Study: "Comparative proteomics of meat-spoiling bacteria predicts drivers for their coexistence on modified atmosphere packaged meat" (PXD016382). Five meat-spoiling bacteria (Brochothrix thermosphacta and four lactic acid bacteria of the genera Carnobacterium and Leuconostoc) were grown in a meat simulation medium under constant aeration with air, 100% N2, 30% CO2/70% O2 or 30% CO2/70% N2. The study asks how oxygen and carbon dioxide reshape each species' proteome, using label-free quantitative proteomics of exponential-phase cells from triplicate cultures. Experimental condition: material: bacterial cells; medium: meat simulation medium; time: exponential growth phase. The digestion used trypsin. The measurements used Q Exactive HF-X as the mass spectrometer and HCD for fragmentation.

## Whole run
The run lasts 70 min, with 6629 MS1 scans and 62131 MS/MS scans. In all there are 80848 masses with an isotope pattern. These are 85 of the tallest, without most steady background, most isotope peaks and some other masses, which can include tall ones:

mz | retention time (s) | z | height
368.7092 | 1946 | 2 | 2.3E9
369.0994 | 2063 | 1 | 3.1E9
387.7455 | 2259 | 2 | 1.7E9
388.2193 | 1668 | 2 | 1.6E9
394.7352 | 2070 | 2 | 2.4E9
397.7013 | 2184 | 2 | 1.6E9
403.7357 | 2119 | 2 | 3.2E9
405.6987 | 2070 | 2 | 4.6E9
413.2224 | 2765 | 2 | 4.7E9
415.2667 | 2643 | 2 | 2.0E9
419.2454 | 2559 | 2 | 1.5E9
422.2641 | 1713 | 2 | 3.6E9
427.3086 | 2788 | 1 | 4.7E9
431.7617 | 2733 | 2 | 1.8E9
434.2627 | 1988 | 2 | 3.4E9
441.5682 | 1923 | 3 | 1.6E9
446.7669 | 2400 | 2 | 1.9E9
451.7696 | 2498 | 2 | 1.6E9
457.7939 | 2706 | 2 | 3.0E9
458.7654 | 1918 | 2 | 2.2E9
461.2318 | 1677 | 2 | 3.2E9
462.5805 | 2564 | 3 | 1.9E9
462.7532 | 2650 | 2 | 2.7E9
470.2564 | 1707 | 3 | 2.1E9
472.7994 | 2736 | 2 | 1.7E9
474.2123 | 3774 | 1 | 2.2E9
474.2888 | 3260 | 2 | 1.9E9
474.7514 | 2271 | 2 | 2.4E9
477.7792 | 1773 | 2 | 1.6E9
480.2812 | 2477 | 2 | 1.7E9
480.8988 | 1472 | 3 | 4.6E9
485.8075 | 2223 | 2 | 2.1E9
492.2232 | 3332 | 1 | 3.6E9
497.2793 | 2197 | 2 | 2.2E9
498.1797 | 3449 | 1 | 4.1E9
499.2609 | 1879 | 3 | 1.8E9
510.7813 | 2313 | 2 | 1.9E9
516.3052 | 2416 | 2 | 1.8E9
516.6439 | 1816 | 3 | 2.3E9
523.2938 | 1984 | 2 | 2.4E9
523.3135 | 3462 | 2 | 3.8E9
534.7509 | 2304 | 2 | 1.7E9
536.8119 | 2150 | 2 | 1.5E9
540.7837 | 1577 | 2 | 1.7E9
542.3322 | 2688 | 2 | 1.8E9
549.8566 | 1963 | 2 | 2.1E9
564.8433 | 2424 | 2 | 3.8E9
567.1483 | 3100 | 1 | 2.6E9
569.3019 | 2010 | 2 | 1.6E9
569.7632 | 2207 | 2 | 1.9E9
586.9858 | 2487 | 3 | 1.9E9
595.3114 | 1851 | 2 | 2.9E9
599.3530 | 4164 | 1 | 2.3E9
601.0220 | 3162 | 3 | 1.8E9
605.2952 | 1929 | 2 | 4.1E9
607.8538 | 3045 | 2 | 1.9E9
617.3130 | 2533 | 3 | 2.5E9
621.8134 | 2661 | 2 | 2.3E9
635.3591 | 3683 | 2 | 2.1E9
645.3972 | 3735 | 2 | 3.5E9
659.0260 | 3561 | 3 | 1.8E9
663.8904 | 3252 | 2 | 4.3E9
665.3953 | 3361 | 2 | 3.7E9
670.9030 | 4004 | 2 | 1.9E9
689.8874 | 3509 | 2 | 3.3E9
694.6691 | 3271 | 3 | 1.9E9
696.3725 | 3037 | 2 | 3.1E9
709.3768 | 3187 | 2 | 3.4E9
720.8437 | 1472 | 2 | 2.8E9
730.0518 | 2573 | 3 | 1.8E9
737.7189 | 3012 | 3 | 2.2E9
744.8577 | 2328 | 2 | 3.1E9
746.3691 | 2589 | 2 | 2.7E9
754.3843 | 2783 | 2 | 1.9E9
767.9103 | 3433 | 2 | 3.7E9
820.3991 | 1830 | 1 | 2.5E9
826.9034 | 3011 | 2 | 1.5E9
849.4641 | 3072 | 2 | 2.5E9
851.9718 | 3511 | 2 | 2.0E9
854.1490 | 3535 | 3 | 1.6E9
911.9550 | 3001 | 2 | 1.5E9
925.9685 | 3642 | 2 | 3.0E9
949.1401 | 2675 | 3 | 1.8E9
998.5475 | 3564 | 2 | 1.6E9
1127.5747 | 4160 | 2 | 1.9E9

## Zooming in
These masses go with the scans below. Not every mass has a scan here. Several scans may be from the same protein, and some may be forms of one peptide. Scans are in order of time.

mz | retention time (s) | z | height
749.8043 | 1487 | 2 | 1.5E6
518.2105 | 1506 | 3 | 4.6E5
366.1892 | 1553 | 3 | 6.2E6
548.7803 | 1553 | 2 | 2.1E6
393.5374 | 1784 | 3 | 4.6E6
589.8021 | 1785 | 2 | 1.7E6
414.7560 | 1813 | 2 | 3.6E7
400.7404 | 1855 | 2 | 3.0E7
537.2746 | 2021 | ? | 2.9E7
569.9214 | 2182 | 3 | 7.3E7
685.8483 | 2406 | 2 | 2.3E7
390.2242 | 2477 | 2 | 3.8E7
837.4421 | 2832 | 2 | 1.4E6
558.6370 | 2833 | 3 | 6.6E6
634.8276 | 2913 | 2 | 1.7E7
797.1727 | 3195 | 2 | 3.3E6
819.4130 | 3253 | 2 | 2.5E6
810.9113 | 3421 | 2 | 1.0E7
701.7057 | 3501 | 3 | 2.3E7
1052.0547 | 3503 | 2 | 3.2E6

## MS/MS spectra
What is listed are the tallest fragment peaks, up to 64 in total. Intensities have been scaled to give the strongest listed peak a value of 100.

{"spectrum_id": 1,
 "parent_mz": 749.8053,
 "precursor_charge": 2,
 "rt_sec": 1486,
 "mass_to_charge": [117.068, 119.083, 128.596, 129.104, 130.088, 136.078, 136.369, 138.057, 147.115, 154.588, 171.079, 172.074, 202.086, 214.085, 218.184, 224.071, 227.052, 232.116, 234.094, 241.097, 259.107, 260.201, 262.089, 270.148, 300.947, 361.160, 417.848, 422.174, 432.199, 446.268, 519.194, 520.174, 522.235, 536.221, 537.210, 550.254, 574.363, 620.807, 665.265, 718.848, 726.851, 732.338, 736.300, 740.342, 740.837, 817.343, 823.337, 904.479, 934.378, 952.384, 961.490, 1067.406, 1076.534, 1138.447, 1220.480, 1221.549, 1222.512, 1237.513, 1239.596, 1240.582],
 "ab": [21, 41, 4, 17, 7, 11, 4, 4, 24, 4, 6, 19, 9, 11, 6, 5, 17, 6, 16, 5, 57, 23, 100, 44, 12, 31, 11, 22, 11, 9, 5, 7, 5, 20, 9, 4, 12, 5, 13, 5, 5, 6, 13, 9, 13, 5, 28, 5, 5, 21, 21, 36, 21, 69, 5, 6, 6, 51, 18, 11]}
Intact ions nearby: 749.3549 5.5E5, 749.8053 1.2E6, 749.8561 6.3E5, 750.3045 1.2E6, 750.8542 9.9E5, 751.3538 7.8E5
Rank 1: TC[Carbamidomethyl]VADESAENC[Carbamidomethyl]DK (almost certain)
Fragment annotation: 129.10 y1-H2O, 130.09 y1-NH3, 147.12 y1, 234.09 a2, 262.09 b2, 361.16 b3, 422.17 y3, 432.20 b4, 519.19 y4-NH3, 536.22 y4, 665.27 y5, 736.30 y6, 823.34 y7, 934.38 y8-H2O, 952.38 y8, 1067.41 y9, 1138.45 y10, 1220.48 y11-NH3, 1237.51 y11

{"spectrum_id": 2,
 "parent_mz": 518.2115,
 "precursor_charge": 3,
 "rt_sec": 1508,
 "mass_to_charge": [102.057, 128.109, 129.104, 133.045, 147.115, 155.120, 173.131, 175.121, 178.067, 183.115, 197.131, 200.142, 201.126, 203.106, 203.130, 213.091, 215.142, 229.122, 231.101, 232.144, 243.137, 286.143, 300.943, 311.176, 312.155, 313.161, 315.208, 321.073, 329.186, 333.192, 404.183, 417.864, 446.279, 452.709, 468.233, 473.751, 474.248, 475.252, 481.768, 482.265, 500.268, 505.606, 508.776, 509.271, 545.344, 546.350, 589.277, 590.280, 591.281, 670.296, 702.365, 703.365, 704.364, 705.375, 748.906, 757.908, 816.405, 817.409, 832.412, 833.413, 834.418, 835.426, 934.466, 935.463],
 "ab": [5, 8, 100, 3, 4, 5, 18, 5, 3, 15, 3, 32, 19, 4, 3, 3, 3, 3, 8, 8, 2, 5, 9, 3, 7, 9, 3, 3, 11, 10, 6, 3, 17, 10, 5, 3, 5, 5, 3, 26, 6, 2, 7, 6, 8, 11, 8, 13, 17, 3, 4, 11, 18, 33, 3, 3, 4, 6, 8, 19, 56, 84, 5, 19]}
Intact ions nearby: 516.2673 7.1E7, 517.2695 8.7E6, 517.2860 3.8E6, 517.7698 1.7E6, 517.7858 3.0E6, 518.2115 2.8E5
Rank 1: C[Carbamidomethyl]C[Carbamidomethyl]AAADPHEC[Carbamidomethyl]YAK (more likely than not)
Fragment annotation: 102.06 imm(E), 129.10 y1-H2O, 133.05 a1, 147.12 y1, 201.13 y2-NH3, 321.07 b2, 404.18 y6^2, 452.71 y7^2, 670.30 y5
Another precursor seems to contribute: AKEC[Carbamidomethyl]VITGR/2 at m/z 517.29, with 175.12 y1, 200.14 b2, 232.14 y2, 329.19 b3, 333.19 y3, 446.28 y4, 545.34 y5

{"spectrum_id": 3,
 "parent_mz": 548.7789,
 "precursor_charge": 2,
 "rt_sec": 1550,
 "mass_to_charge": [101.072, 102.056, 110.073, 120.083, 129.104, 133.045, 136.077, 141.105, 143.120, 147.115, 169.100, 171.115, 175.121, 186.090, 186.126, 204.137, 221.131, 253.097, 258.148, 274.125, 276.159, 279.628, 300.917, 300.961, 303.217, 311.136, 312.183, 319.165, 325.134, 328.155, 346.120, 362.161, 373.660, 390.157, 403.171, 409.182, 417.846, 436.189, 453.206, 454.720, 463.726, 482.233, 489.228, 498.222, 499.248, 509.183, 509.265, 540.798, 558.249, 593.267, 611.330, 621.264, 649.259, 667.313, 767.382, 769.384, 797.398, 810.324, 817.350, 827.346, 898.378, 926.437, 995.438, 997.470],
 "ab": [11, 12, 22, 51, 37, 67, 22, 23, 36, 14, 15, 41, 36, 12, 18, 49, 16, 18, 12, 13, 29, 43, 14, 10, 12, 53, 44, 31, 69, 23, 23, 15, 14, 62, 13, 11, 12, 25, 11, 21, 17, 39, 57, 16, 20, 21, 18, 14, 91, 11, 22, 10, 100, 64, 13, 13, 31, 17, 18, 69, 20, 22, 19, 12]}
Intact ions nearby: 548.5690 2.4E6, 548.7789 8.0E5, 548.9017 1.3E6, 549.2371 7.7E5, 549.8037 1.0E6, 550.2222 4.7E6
Rank 1: VAEGEALDHR (almost certain)
Fragment annotation: 102.06 imm(E), 110.07 imm(H), 143.12 a2, 171.12 b2, 175.12 y1, 312.18 y2, 454.72 y8-H2O^2, 463.73 y8^2, 499.25 y9^2, 611.33 y5, 797.40 y7, 926.44 y8, 997.47 y9

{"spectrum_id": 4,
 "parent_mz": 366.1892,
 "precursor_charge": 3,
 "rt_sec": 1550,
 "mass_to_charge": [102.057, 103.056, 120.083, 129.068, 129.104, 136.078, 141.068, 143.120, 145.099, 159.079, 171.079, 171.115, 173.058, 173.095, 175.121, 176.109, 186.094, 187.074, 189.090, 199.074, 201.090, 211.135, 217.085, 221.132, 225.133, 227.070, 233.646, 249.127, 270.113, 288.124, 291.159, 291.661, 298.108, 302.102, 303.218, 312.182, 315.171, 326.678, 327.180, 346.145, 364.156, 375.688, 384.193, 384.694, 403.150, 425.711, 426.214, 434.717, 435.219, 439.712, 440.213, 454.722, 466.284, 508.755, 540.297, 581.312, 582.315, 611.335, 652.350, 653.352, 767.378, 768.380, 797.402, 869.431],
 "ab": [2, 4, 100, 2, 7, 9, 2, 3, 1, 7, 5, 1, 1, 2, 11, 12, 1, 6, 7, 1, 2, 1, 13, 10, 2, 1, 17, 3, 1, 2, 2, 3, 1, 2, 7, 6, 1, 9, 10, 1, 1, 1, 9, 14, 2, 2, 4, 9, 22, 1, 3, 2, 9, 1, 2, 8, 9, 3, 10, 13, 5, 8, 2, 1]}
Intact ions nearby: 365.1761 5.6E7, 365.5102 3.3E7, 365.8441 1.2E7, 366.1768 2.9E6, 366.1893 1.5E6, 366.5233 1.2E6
Same neutral mass as scan 3, at another charge and at about the same time. Shared peaks include that scan's b2, y1, y2, y5 and y7.
Rank 1: VAEGEALDHR (highly likely)
Fragment annotation: 102.06 imm(E), 143.12 a2, 171.12 b2, 175.12 y1, 312.18 y2, 454.72 y8-H2O^2, 540.30 y4, 611.34 y5, 797.40 y7

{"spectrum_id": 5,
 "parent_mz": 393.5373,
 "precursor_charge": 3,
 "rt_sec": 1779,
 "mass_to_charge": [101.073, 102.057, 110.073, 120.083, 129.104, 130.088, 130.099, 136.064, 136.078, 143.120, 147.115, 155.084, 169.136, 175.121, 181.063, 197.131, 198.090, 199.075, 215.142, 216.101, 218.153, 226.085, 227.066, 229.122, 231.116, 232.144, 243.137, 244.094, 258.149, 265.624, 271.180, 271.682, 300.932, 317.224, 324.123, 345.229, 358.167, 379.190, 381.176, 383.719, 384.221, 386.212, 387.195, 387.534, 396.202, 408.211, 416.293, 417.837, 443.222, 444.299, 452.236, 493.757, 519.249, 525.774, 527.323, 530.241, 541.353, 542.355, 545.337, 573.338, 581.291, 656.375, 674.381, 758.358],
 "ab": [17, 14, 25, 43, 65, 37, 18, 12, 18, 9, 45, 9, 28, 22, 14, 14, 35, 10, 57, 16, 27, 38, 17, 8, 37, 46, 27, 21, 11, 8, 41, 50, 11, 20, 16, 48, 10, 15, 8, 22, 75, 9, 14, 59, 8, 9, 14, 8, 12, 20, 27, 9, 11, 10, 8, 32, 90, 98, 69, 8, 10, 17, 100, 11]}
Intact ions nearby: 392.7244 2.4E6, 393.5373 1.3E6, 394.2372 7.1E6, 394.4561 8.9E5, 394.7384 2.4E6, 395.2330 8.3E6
Rank 1: QFDRLDQEK (highly likely)
Fragment annotation: 101.07 a1, 120.08 imm(F), 130.09 y1-NH3, 147.12 y1, 258.15 y2-H2O, 265.62 b4-NH3^2, 379.19 b6-H2O^2, 387.53 p-H2O^3, 443.22 b7-H2O^2, 452.24 y7^2, 519.25 y4, 525.77 y8^2, 530.24 b4-NH3, 758.36 b6-NH3

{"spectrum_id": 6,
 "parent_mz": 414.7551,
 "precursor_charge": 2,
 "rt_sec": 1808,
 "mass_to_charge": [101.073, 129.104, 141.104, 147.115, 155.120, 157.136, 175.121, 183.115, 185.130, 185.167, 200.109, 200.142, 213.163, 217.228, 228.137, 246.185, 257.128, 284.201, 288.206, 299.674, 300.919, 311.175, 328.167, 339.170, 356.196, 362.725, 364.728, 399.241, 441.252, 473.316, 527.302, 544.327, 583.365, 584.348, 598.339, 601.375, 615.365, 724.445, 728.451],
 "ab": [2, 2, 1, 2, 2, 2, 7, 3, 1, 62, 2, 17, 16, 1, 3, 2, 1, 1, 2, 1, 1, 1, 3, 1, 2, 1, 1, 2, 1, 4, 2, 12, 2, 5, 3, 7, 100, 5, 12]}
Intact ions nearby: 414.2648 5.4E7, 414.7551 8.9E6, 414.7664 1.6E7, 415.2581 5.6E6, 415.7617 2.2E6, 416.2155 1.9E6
Rank 1: NIQGAVVK (more likely than not)
Fragment annotation: 101.07 imm(Q), 129.10 y1-H2O, 147.12 y1, 200.14 a2, 228.14 b2, 246.19 y2, 339.17 b3-NH3, 356.20 b3, 473.32 y5, 584.35 y6-NH3, 601.38 y6
Another precursor seems to contribute: VIAQQIR/2 at m/z 414.26, with 175.12 y1, 213.16 b2, 284.20 b3, 288.21 y2, 544.33 y4, 615.37 y5, 728.45 y6

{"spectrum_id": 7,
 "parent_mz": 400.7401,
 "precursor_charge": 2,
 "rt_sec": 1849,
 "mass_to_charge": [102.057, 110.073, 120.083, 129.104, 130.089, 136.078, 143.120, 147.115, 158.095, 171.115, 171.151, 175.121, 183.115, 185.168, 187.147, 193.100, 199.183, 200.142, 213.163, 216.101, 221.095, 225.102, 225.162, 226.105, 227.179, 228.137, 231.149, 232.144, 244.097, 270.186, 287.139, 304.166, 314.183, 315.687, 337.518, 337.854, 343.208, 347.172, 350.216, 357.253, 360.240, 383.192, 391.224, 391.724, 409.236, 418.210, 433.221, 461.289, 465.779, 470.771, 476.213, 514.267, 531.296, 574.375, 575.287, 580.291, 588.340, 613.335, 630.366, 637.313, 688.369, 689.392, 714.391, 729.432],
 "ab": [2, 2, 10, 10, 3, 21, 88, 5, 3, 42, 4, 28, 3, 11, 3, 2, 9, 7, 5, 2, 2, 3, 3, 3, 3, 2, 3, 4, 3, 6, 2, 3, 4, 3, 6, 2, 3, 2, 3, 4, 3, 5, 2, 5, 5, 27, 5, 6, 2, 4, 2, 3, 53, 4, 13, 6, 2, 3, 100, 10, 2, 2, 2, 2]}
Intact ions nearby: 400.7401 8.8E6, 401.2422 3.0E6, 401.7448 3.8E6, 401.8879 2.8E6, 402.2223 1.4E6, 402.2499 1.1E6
Rank 1: AVVLNER (almost certain)
Fragment annotation: 102.06 imm(E), 143.12 a2, 158.10 y1-NH3, 171.12 b2, 175.12 y1, 185.17 internal-VL-CO, 200.14 internal-LN-CO, 213.16 internal-VL, 216.10 internal-NE-CO, 228.14 internal-LN, 244.10 internal-NE, 270.19 b3, 287.14 y2-NH3, 304.17 y2, 315.69 y5^2, 418.21 y3, 514.27 y4-NH3, 531.30 y4, 613.34 y5-NH3, 630.37 y5, 729.43 y6

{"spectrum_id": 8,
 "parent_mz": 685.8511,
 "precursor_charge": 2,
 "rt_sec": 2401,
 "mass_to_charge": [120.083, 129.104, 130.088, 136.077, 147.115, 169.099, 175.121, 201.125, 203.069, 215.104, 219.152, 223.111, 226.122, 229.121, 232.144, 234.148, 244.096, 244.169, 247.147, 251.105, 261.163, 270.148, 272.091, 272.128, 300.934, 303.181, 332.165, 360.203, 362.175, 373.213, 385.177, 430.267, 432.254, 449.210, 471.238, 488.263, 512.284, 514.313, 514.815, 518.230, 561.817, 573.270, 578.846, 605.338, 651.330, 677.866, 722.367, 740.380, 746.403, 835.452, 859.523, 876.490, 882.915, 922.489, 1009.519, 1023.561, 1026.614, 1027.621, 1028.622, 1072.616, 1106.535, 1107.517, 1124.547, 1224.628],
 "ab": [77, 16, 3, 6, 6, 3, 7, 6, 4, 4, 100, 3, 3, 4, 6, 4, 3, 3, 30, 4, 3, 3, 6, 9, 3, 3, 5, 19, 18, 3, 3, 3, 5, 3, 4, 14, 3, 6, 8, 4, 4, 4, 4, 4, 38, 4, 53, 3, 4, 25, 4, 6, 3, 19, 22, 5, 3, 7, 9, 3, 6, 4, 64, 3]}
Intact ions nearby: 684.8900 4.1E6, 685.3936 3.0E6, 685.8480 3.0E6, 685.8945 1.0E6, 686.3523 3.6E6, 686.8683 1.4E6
Rank 1: FVDSSLAYQGAGR (almost certain)
Fragment annotation: 120.08 imm(F), 136.08 imm(Y), 175.12 y1, 201.13 internal-SL, 203.07 internal-DS, 215.10 internal-VD, 219.15 a2, 232.14 y2, 247.15 b2, 303.18 y3, 360.20 y4, 362.18 b3, 449.21 b4, 471.24 y5-NH3, 488.26 y5, 518.23 b5-H2O, 651.33 y6, 722.37 y7, 835.45 y8, 922.49 y9, 1009.52 y10, 1106.54 y11-H2O, 1107.52 y11-NH3, 1124.55 y11

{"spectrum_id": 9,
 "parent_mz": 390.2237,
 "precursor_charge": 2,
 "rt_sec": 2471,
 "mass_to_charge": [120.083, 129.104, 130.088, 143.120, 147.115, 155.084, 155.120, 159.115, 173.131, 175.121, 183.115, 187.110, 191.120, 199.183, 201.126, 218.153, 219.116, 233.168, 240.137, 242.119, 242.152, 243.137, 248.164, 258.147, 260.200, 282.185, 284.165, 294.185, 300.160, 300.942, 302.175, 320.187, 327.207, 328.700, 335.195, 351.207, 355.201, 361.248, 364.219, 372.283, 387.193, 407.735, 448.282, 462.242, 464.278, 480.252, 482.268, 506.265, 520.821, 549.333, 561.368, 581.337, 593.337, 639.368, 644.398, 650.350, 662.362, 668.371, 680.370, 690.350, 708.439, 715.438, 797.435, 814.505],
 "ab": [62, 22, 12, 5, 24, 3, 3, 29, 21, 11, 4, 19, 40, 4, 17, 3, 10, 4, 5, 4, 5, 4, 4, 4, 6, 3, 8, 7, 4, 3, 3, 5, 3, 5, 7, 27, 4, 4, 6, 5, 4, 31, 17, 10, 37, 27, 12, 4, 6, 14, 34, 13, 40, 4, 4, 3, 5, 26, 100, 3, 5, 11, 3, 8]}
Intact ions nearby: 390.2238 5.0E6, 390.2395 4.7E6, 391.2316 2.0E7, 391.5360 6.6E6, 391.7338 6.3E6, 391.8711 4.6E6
Rank 1: VSIEGFK (almost certain)
Fragment annotation: 120.08 imm(F), 129.10 y1-H2O, 130.09 y1-NH3, 147.12 y1, 159.12 a2, 173.13 internal-SI-CO, 183.12 internal-SI-H2O, 187.11 b2, 201.13 internal-SI, 243.14 internal-IE, 282.19 b3-H2O, 294.19 y2, 300.16 internal-IEG, 351.21 y3, 387.19 internal-SIEG, 462.24 y4-H2O, 480.25 y4, 593.34 y5, 662.36 y6-H2O, 680.37 y6
Another precursor seems to contribute: AFISTIK/2 at m/z 390.24, with 219.12 b2, 260.20 y2, 361.25 y3, 448.28 y4, 561.37 y5, 708.44 y6

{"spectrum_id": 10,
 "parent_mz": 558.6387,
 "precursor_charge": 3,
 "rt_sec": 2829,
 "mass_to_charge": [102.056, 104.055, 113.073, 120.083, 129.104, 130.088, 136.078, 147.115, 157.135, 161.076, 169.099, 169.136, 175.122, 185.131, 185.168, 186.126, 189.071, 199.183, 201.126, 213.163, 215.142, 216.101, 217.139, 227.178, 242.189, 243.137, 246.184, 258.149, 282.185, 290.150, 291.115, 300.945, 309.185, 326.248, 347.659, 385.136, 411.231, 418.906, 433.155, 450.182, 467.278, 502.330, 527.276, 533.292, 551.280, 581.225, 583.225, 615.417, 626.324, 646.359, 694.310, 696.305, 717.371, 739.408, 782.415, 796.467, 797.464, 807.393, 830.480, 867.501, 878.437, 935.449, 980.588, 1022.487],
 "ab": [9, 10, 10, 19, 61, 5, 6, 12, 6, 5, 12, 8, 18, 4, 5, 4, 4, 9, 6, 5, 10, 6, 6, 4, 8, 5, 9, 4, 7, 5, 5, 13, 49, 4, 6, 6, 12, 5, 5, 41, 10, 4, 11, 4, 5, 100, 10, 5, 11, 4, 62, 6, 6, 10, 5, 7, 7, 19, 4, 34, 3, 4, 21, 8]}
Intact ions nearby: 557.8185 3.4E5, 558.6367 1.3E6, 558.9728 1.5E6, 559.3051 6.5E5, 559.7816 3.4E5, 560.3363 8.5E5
Rank 1: IKPALESGALLMC[Carbamidomethyl]DR (almost certain)
Fragment annotation: 102.06 imm(E), 104.06 imm(M), 157.14 internal-AL-CO, 169.10 internal-PA, 175.12 y1, 185.13 internal-AL, 199.18 internal-LL-CO, 215.14 internal-LE-CO, 216.10 internal-SGA, 227.18 internal-LL, 242.19 b2, 243.14 internal-LE, 282.19 internal-PAL, 290.15 y2, 291.12 y4^2, 347.66 y5^2, 411.23 internal-PALE, 433.16 y3-NH3, 450.18 y3, 581.23 y4, 694.31 y5, 796.47 b8, 807.39 y6, 867.50 b9, 878.44 y7, 935.45 y8, 980.59 b10, 1022.49 y9

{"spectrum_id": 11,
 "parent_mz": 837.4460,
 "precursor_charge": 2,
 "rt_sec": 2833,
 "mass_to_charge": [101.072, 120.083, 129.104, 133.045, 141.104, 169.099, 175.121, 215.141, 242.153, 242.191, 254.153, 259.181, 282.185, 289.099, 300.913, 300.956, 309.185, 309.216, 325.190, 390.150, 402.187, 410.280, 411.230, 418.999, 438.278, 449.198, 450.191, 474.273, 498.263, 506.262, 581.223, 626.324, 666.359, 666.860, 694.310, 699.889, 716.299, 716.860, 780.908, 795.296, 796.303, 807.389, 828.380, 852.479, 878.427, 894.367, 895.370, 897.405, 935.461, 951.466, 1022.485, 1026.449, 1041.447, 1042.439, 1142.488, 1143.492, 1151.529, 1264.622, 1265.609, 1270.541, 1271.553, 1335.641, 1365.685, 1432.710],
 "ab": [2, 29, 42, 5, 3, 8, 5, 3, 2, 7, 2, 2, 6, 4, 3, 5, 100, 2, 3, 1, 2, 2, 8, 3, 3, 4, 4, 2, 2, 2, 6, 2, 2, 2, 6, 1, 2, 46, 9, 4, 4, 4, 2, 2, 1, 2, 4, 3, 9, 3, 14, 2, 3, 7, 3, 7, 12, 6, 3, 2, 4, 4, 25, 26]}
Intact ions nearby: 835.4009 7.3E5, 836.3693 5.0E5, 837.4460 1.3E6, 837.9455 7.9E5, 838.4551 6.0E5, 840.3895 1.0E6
Same neutral mass as scan 10, in a different charge state and at about the same time. The peaks in common include scan 10's y1, y3, y4, y5, y6, y7, y8 and y9.
Rank 1: IKPALESGALLMC[Carbamidomethyl]DR (highly likely)
Fragment annotation: 133.05 imm(C(cam)), 175.12 y1, 242.15 internal-GAL, 242.19 b2, 282.19 internal-PAL, 410.28 b4, 411.23 internal-PALE, 450.19 y3, 498.26 internal-PALES, 581.22 y4, 694.31 y5, 716.86 y13^2, 780.91 y14^2, 807.39 y6, 878.43 y7, 935.46 y8, 1022.49 y9, 1151.53 y10, 1264.62 y11, 1335.64 y12, 1432.71 y13

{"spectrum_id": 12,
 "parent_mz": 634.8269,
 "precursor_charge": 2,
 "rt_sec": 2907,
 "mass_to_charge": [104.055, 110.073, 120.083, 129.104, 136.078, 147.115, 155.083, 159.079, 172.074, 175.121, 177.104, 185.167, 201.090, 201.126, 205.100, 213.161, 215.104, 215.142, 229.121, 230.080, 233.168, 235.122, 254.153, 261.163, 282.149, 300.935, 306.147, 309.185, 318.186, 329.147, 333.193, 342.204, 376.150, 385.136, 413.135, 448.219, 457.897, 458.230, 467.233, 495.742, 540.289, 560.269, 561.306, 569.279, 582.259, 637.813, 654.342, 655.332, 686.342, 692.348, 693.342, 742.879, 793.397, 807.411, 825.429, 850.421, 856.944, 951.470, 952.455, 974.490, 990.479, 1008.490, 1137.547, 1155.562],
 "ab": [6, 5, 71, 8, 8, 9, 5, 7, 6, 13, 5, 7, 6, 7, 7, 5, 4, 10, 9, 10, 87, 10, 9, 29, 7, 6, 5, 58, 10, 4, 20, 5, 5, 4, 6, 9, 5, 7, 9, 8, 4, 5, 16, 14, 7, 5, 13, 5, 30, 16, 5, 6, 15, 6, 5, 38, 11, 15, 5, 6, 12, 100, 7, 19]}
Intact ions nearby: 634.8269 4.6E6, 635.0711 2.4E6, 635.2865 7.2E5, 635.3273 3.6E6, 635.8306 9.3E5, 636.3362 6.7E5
Rank 1: IFGTGTMLDSAR (almost certain)
Fragment annotation: 104.06 imm(M), 120.08 imm(F), 159.08 internal-GT, 175.12 y1, 177.10 internal-FG-CO, 201.13 internal-LD-CO, 205.10 internal-FG, 229.12 internal-LD, 233.17 a2, 261.16 b2, 306.15 internal-FGT, 318.19 b3, 333.19 y3, 448.22 y4, 467.23 y9-H2O^2, 495.74 y10-H2O^2, 561.31 y5, 569.28 y11-H2O^2, 692.35 y6, 793.40 y7, 850.42 y8, 951.47 y9, 990.48 y10-H2O, 1008.49 y10, 1137.55 y11-H2O, 1155.56 y11

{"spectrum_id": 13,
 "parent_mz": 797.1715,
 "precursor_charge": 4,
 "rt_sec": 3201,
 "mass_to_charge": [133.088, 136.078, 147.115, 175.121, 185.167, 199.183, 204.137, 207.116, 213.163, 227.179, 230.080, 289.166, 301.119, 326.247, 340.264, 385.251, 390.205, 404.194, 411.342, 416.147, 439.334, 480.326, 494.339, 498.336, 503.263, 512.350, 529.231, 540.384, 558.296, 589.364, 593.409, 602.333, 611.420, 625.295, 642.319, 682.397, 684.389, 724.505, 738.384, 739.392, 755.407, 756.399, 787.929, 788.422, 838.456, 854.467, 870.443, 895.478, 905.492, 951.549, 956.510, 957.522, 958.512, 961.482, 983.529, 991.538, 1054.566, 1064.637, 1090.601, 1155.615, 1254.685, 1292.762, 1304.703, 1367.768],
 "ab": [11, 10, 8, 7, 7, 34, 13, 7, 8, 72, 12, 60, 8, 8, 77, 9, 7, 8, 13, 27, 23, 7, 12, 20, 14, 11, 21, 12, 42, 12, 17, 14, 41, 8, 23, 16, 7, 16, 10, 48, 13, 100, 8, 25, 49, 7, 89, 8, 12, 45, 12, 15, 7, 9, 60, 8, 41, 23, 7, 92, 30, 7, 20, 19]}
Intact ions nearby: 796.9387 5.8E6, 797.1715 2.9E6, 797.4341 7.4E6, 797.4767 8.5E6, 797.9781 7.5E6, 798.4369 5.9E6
Rank 1: none found

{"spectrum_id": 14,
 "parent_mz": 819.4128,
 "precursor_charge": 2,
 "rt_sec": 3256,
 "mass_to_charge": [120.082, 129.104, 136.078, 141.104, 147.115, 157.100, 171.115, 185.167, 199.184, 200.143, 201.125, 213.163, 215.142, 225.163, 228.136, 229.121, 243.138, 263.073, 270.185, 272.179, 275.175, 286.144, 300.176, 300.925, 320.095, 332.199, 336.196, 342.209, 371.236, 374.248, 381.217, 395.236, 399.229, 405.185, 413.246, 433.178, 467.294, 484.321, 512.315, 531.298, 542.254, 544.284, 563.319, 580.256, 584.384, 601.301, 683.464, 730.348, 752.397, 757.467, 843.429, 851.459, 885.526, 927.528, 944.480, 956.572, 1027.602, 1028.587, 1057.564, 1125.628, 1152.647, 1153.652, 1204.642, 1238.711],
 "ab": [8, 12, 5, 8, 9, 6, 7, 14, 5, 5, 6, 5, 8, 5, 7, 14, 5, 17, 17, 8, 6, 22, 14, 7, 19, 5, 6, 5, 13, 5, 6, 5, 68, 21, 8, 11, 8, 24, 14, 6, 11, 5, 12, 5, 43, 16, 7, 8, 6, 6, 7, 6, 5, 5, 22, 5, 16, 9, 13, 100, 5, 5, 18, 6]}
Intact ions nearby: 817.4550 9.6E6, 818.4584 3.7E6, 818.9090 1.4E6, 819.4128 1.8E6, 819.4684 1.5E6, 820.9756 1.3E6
Rank 1: M[Oxidation]DGIFITIEGPDGAGK at M+1 (almost certain)
Fragment annotation: 120.08 imm(F), 129.10 y1-H2O, 147.12 y1, 263.07 b2, 275.18 y3, 286.14 internal-DGI, 320.10 b3, 332.20 y4, 374.25 internal-IFI, 405.19 a4, 433.18 b4, 544.28 y6, 580.26 b5, 601.30 y7, 730.35 y8, 843.43 y9, 944.48 y10, 1057.56 y11, 1204.64 y12

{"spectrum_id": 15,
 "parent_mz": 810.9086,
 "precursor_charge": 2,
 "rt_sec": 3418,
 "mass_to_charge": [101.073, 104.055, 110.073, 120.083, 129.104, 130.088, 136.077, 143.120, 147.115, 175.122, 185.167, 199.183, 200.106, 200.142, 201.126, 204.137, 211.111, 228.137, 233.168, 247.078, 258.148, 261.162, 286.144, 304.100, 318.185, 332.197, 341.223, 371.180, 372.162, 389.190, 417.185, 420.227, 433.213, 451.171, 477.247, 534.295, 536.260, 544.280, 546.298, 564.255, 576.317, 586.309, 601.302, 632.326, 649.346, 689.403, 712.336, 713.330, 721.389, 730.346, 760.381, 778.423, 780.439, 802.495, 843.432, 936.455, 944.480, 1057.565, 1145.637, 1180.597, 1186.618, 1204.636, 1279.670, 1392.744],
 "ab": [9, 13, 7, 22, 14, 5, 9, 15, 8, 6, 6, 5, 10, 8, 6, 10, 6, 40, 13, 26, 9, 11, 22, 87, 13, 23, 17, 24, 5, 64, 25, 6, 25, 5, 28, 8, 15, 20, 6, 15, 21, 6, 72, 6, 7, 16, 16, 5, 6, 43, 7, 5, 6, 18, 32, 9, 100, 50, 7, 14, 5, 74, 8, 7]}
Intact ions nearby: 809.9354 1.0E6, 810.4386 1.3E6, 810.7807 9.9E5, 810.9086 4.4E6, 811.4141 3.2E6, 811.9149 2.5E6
Rank 1: MDGIFITIEGPDGAGK (almost certain)
Fragment annotation: 104.06 imm(M), 120.08 imm(F), 129.10 y1-H2O, 130.09 y1-NH3, 147.12 y1, 204.14 y2, 233.17 internal-IF-CO, 247.08 b2, 258.15 y3-NH3, 261.16 internal-IF, 286.14 internal-DGI, 304.10 b3, 318.19 internal-GIF, 332.20 y4, 389.19 a4, 417.19 b4, 433.21 internal-DGIF, 536.26 a5, 544.28 y6, 564.26 b5, 601.30 y7, 712.34 y8-H2O, 730.35 y8, 760.38 b7-H2O, 843.43 y9, 944.48 y10, 1057.57 y11, 1186.62 y12-H2O, 1204.64 y12

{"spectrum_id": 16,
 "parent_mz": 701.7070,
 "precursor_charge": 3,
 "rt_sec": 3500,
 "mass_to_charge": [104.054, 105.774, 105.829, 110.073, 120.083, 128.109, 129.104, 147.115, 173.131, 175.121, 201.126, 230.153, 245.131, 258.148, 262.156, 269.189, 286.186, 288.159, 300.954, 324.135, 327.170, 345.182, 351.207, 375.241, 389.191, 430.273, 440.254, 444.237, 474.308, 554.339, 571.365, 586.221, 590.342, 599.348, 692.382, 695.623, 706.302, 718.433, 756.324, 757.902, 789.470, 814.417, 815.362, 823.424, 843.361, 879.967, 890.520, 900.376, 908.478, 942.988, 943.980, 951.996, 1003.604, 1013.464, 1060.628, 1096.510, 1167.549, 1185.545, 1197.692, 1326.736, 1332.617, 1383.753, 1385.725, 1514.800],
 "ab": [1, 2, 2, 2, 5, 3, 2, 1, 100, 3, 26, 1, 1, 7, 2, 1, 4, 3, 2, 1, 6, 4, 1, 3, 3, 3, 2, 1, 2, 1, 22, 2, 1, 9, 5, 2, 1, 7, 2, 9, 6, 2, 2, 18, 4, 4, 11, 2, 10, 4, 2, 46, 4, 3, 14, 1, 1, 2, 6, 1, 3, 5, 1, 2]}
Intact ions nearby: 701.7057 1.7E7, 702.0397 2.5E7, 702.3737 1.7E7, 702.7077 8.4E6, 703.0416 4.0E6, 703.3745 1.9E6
Rank 1: SISGIMMGEHGLTAFPVLSR (almost certain)
Fragment annotation: 104.05 imm(M), 110.07 imm(H), 120.08 imm(F), 173.13 a2, 175.12 y1, 201.13 b2, 245.13 y2-NH3, 258.15 internal-ISG, 262.16 y2, 286.19 y5^2, 288.16 b3, 324.14 internal-GEH, 327.17 b4-H2O, 345.18 b4, 351.21 y6-NH3^2, 375.24 y3, 389.19 internal-SGIM, 440.25 b5-H2O, 474.31 y4, 554.34 y5-NH3, 571.37 y5, 590.34 y11-H2O^2, 599.35 y11^2, 692.38 y13^2, 718.43 y6, 757.90 y14^2, 789.47 y7, 814.42 y15-H2O^2, 823.42 y15^2, 879.97 y16^2, 890.52 y8, 908.48 y17^2, 942.99 y18-H2O^2, 952.00 y18^2, 1003.60 y9, 1060.63 y10, 1197.69 y11, 1326.74 y12, 1383.75 y13, 1514.80 y14

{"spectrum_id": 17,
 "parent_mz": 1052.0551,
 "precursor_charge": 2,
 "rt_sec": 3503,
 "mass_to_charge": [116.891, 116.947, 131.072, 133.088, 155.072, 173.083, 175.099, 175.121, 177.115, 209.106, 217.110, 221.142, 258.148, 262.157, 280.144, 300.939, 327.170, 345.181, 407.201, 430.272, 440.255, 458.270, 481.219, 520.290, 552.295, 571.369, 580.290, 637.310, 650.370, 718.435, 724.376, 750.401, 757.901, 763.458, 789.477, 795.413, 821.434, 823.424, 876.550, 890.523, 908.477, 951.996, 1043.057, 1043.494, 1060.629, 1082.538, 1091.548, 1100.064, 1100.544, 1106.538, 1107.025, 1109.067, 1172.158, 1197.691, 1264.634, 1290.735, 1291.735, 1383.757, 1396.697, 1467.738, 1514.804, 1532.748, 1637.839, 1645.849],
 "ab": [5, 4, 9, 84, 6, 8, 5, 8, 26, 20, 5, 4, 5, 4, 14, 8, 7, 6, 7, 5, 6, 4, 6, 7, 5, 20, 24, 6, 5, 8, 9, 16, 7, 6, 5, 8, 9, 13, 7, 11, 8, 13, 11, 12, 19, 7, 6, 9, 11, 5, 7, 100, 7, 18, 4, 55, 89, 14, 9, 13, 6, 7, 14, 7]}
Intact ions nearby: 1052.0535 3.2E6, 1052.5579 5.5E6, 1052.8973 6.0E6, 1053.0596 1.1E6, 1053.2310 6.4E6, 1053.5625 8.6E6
The same neutral mass as scan 16, at another charge and at about the same time. Recurring here: that scan's y10, y11, y13, y14, y14^2, y15^2, y17^2 and y18^2.
Rank 1: SISGIMMGEHGLTAFPVLSR (almost certain)
Fragment annotation: 175.12 y1, 262.16 y2, 327.17 b4-H2O, 345.18 b4, 430.27 a5, 440.26 b5-H2O, 458.27 b5, 571.37 y5, 718.44 y6, 757.90 y14^2, 789.48 y7, 823.42 y15^2, 890.52 y8, 908.48 y17^2, 952.00 y18^2, 1043.06 p-H2O^2, 1060.63 y10, 1197.69 y11, 1383.76 y13, 1514.80 y14, 1532.75 b15, 1645.85 y15

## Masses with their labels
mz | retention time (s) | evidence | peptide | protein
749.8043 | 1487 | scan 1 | TC[Carbamidomethyl]VADESAENC[Carbamidomethyl]DK | ALB of Homo sapiens, a contaminant
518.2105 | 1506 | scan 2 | C[Carbamidomethyl]C[Carbamidomethyl]AAADPHEC[Carbamidomethyl]YAK (uncertain) | ALB of Homo sapiens, a contaminant, if the peptide is right
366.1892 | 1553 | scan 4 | VAEGEALDHR | L-lactate dehydrogenase (A0AAW9JLM7)
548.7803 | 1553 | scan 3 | VAEGEALDHR | L-lactate dehydrogenase (A0AAW9JLM7)
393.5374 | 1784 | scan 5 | QFDRLDQEK | tmk
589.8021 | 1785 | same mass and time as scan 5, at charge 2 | QFDRLDQEK | tmk
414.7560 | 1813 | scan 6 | NIQGAVVK (uncertain) | L-lactate dehydrogenase (A0AAW9JLM7), if the peptide is right
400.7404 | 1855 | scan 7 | AVVLNER | L-lactate dehydrogenase (A0AAW9JLM7)
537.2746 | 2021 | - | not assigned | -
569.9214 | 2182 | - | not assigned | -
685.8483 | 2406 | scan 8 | FVDSSLAYQGAGR | tmk
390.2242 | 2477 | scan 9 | VSIEGFK | L-lactate dehydrogenase (A0AAW9JLM7)
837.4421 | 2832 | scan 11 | IKPALESGALLMC[Carbamidomethyl]DR | tmk
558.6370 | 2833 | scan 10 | IKPALESGALLMC[Carbamidomethyl]DR | tmk
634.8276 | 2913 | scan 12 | IFGTGTMLDSAR | L-lactate dehydrogenase (A0AAW9JLM7)
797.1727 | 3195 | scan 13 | not assigned | -
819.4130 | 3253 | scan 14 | M[Oxidation]DGIFITIEGPDGAGK at M+1 | tmk
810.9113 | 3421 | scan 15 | MDGIFITIEGPDGAGK | tmk
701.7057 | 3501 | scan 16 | SISGIMMGEHGLTAFPVLSR | L-lactate dehydrogenase (A0AAW9JLM7)
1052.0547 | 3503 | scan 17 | SISGIMMGEHGLTAFPVLSR | L-lactate dehydrogenase (A0AAW9JLM7)

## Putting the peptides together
- Scans 3, 4, 7, 9, 12, 16 and 17: 5 peptides of L-lactate dehydrogenase (RAK27_01340, A0AAW9JLM7). These scans cover residues 40-49, 147-158, 173-199 and 248-254 of its 318 residues. Scan 6 may belong here too.
- Scans 5, 8, 10, 11, 14 and 15: 4 peptides of Thymidylate kinase (tmk, A0AAW9JV13). These scans cover residues 1-16, 83-110 and 155-163 of its 215 residues.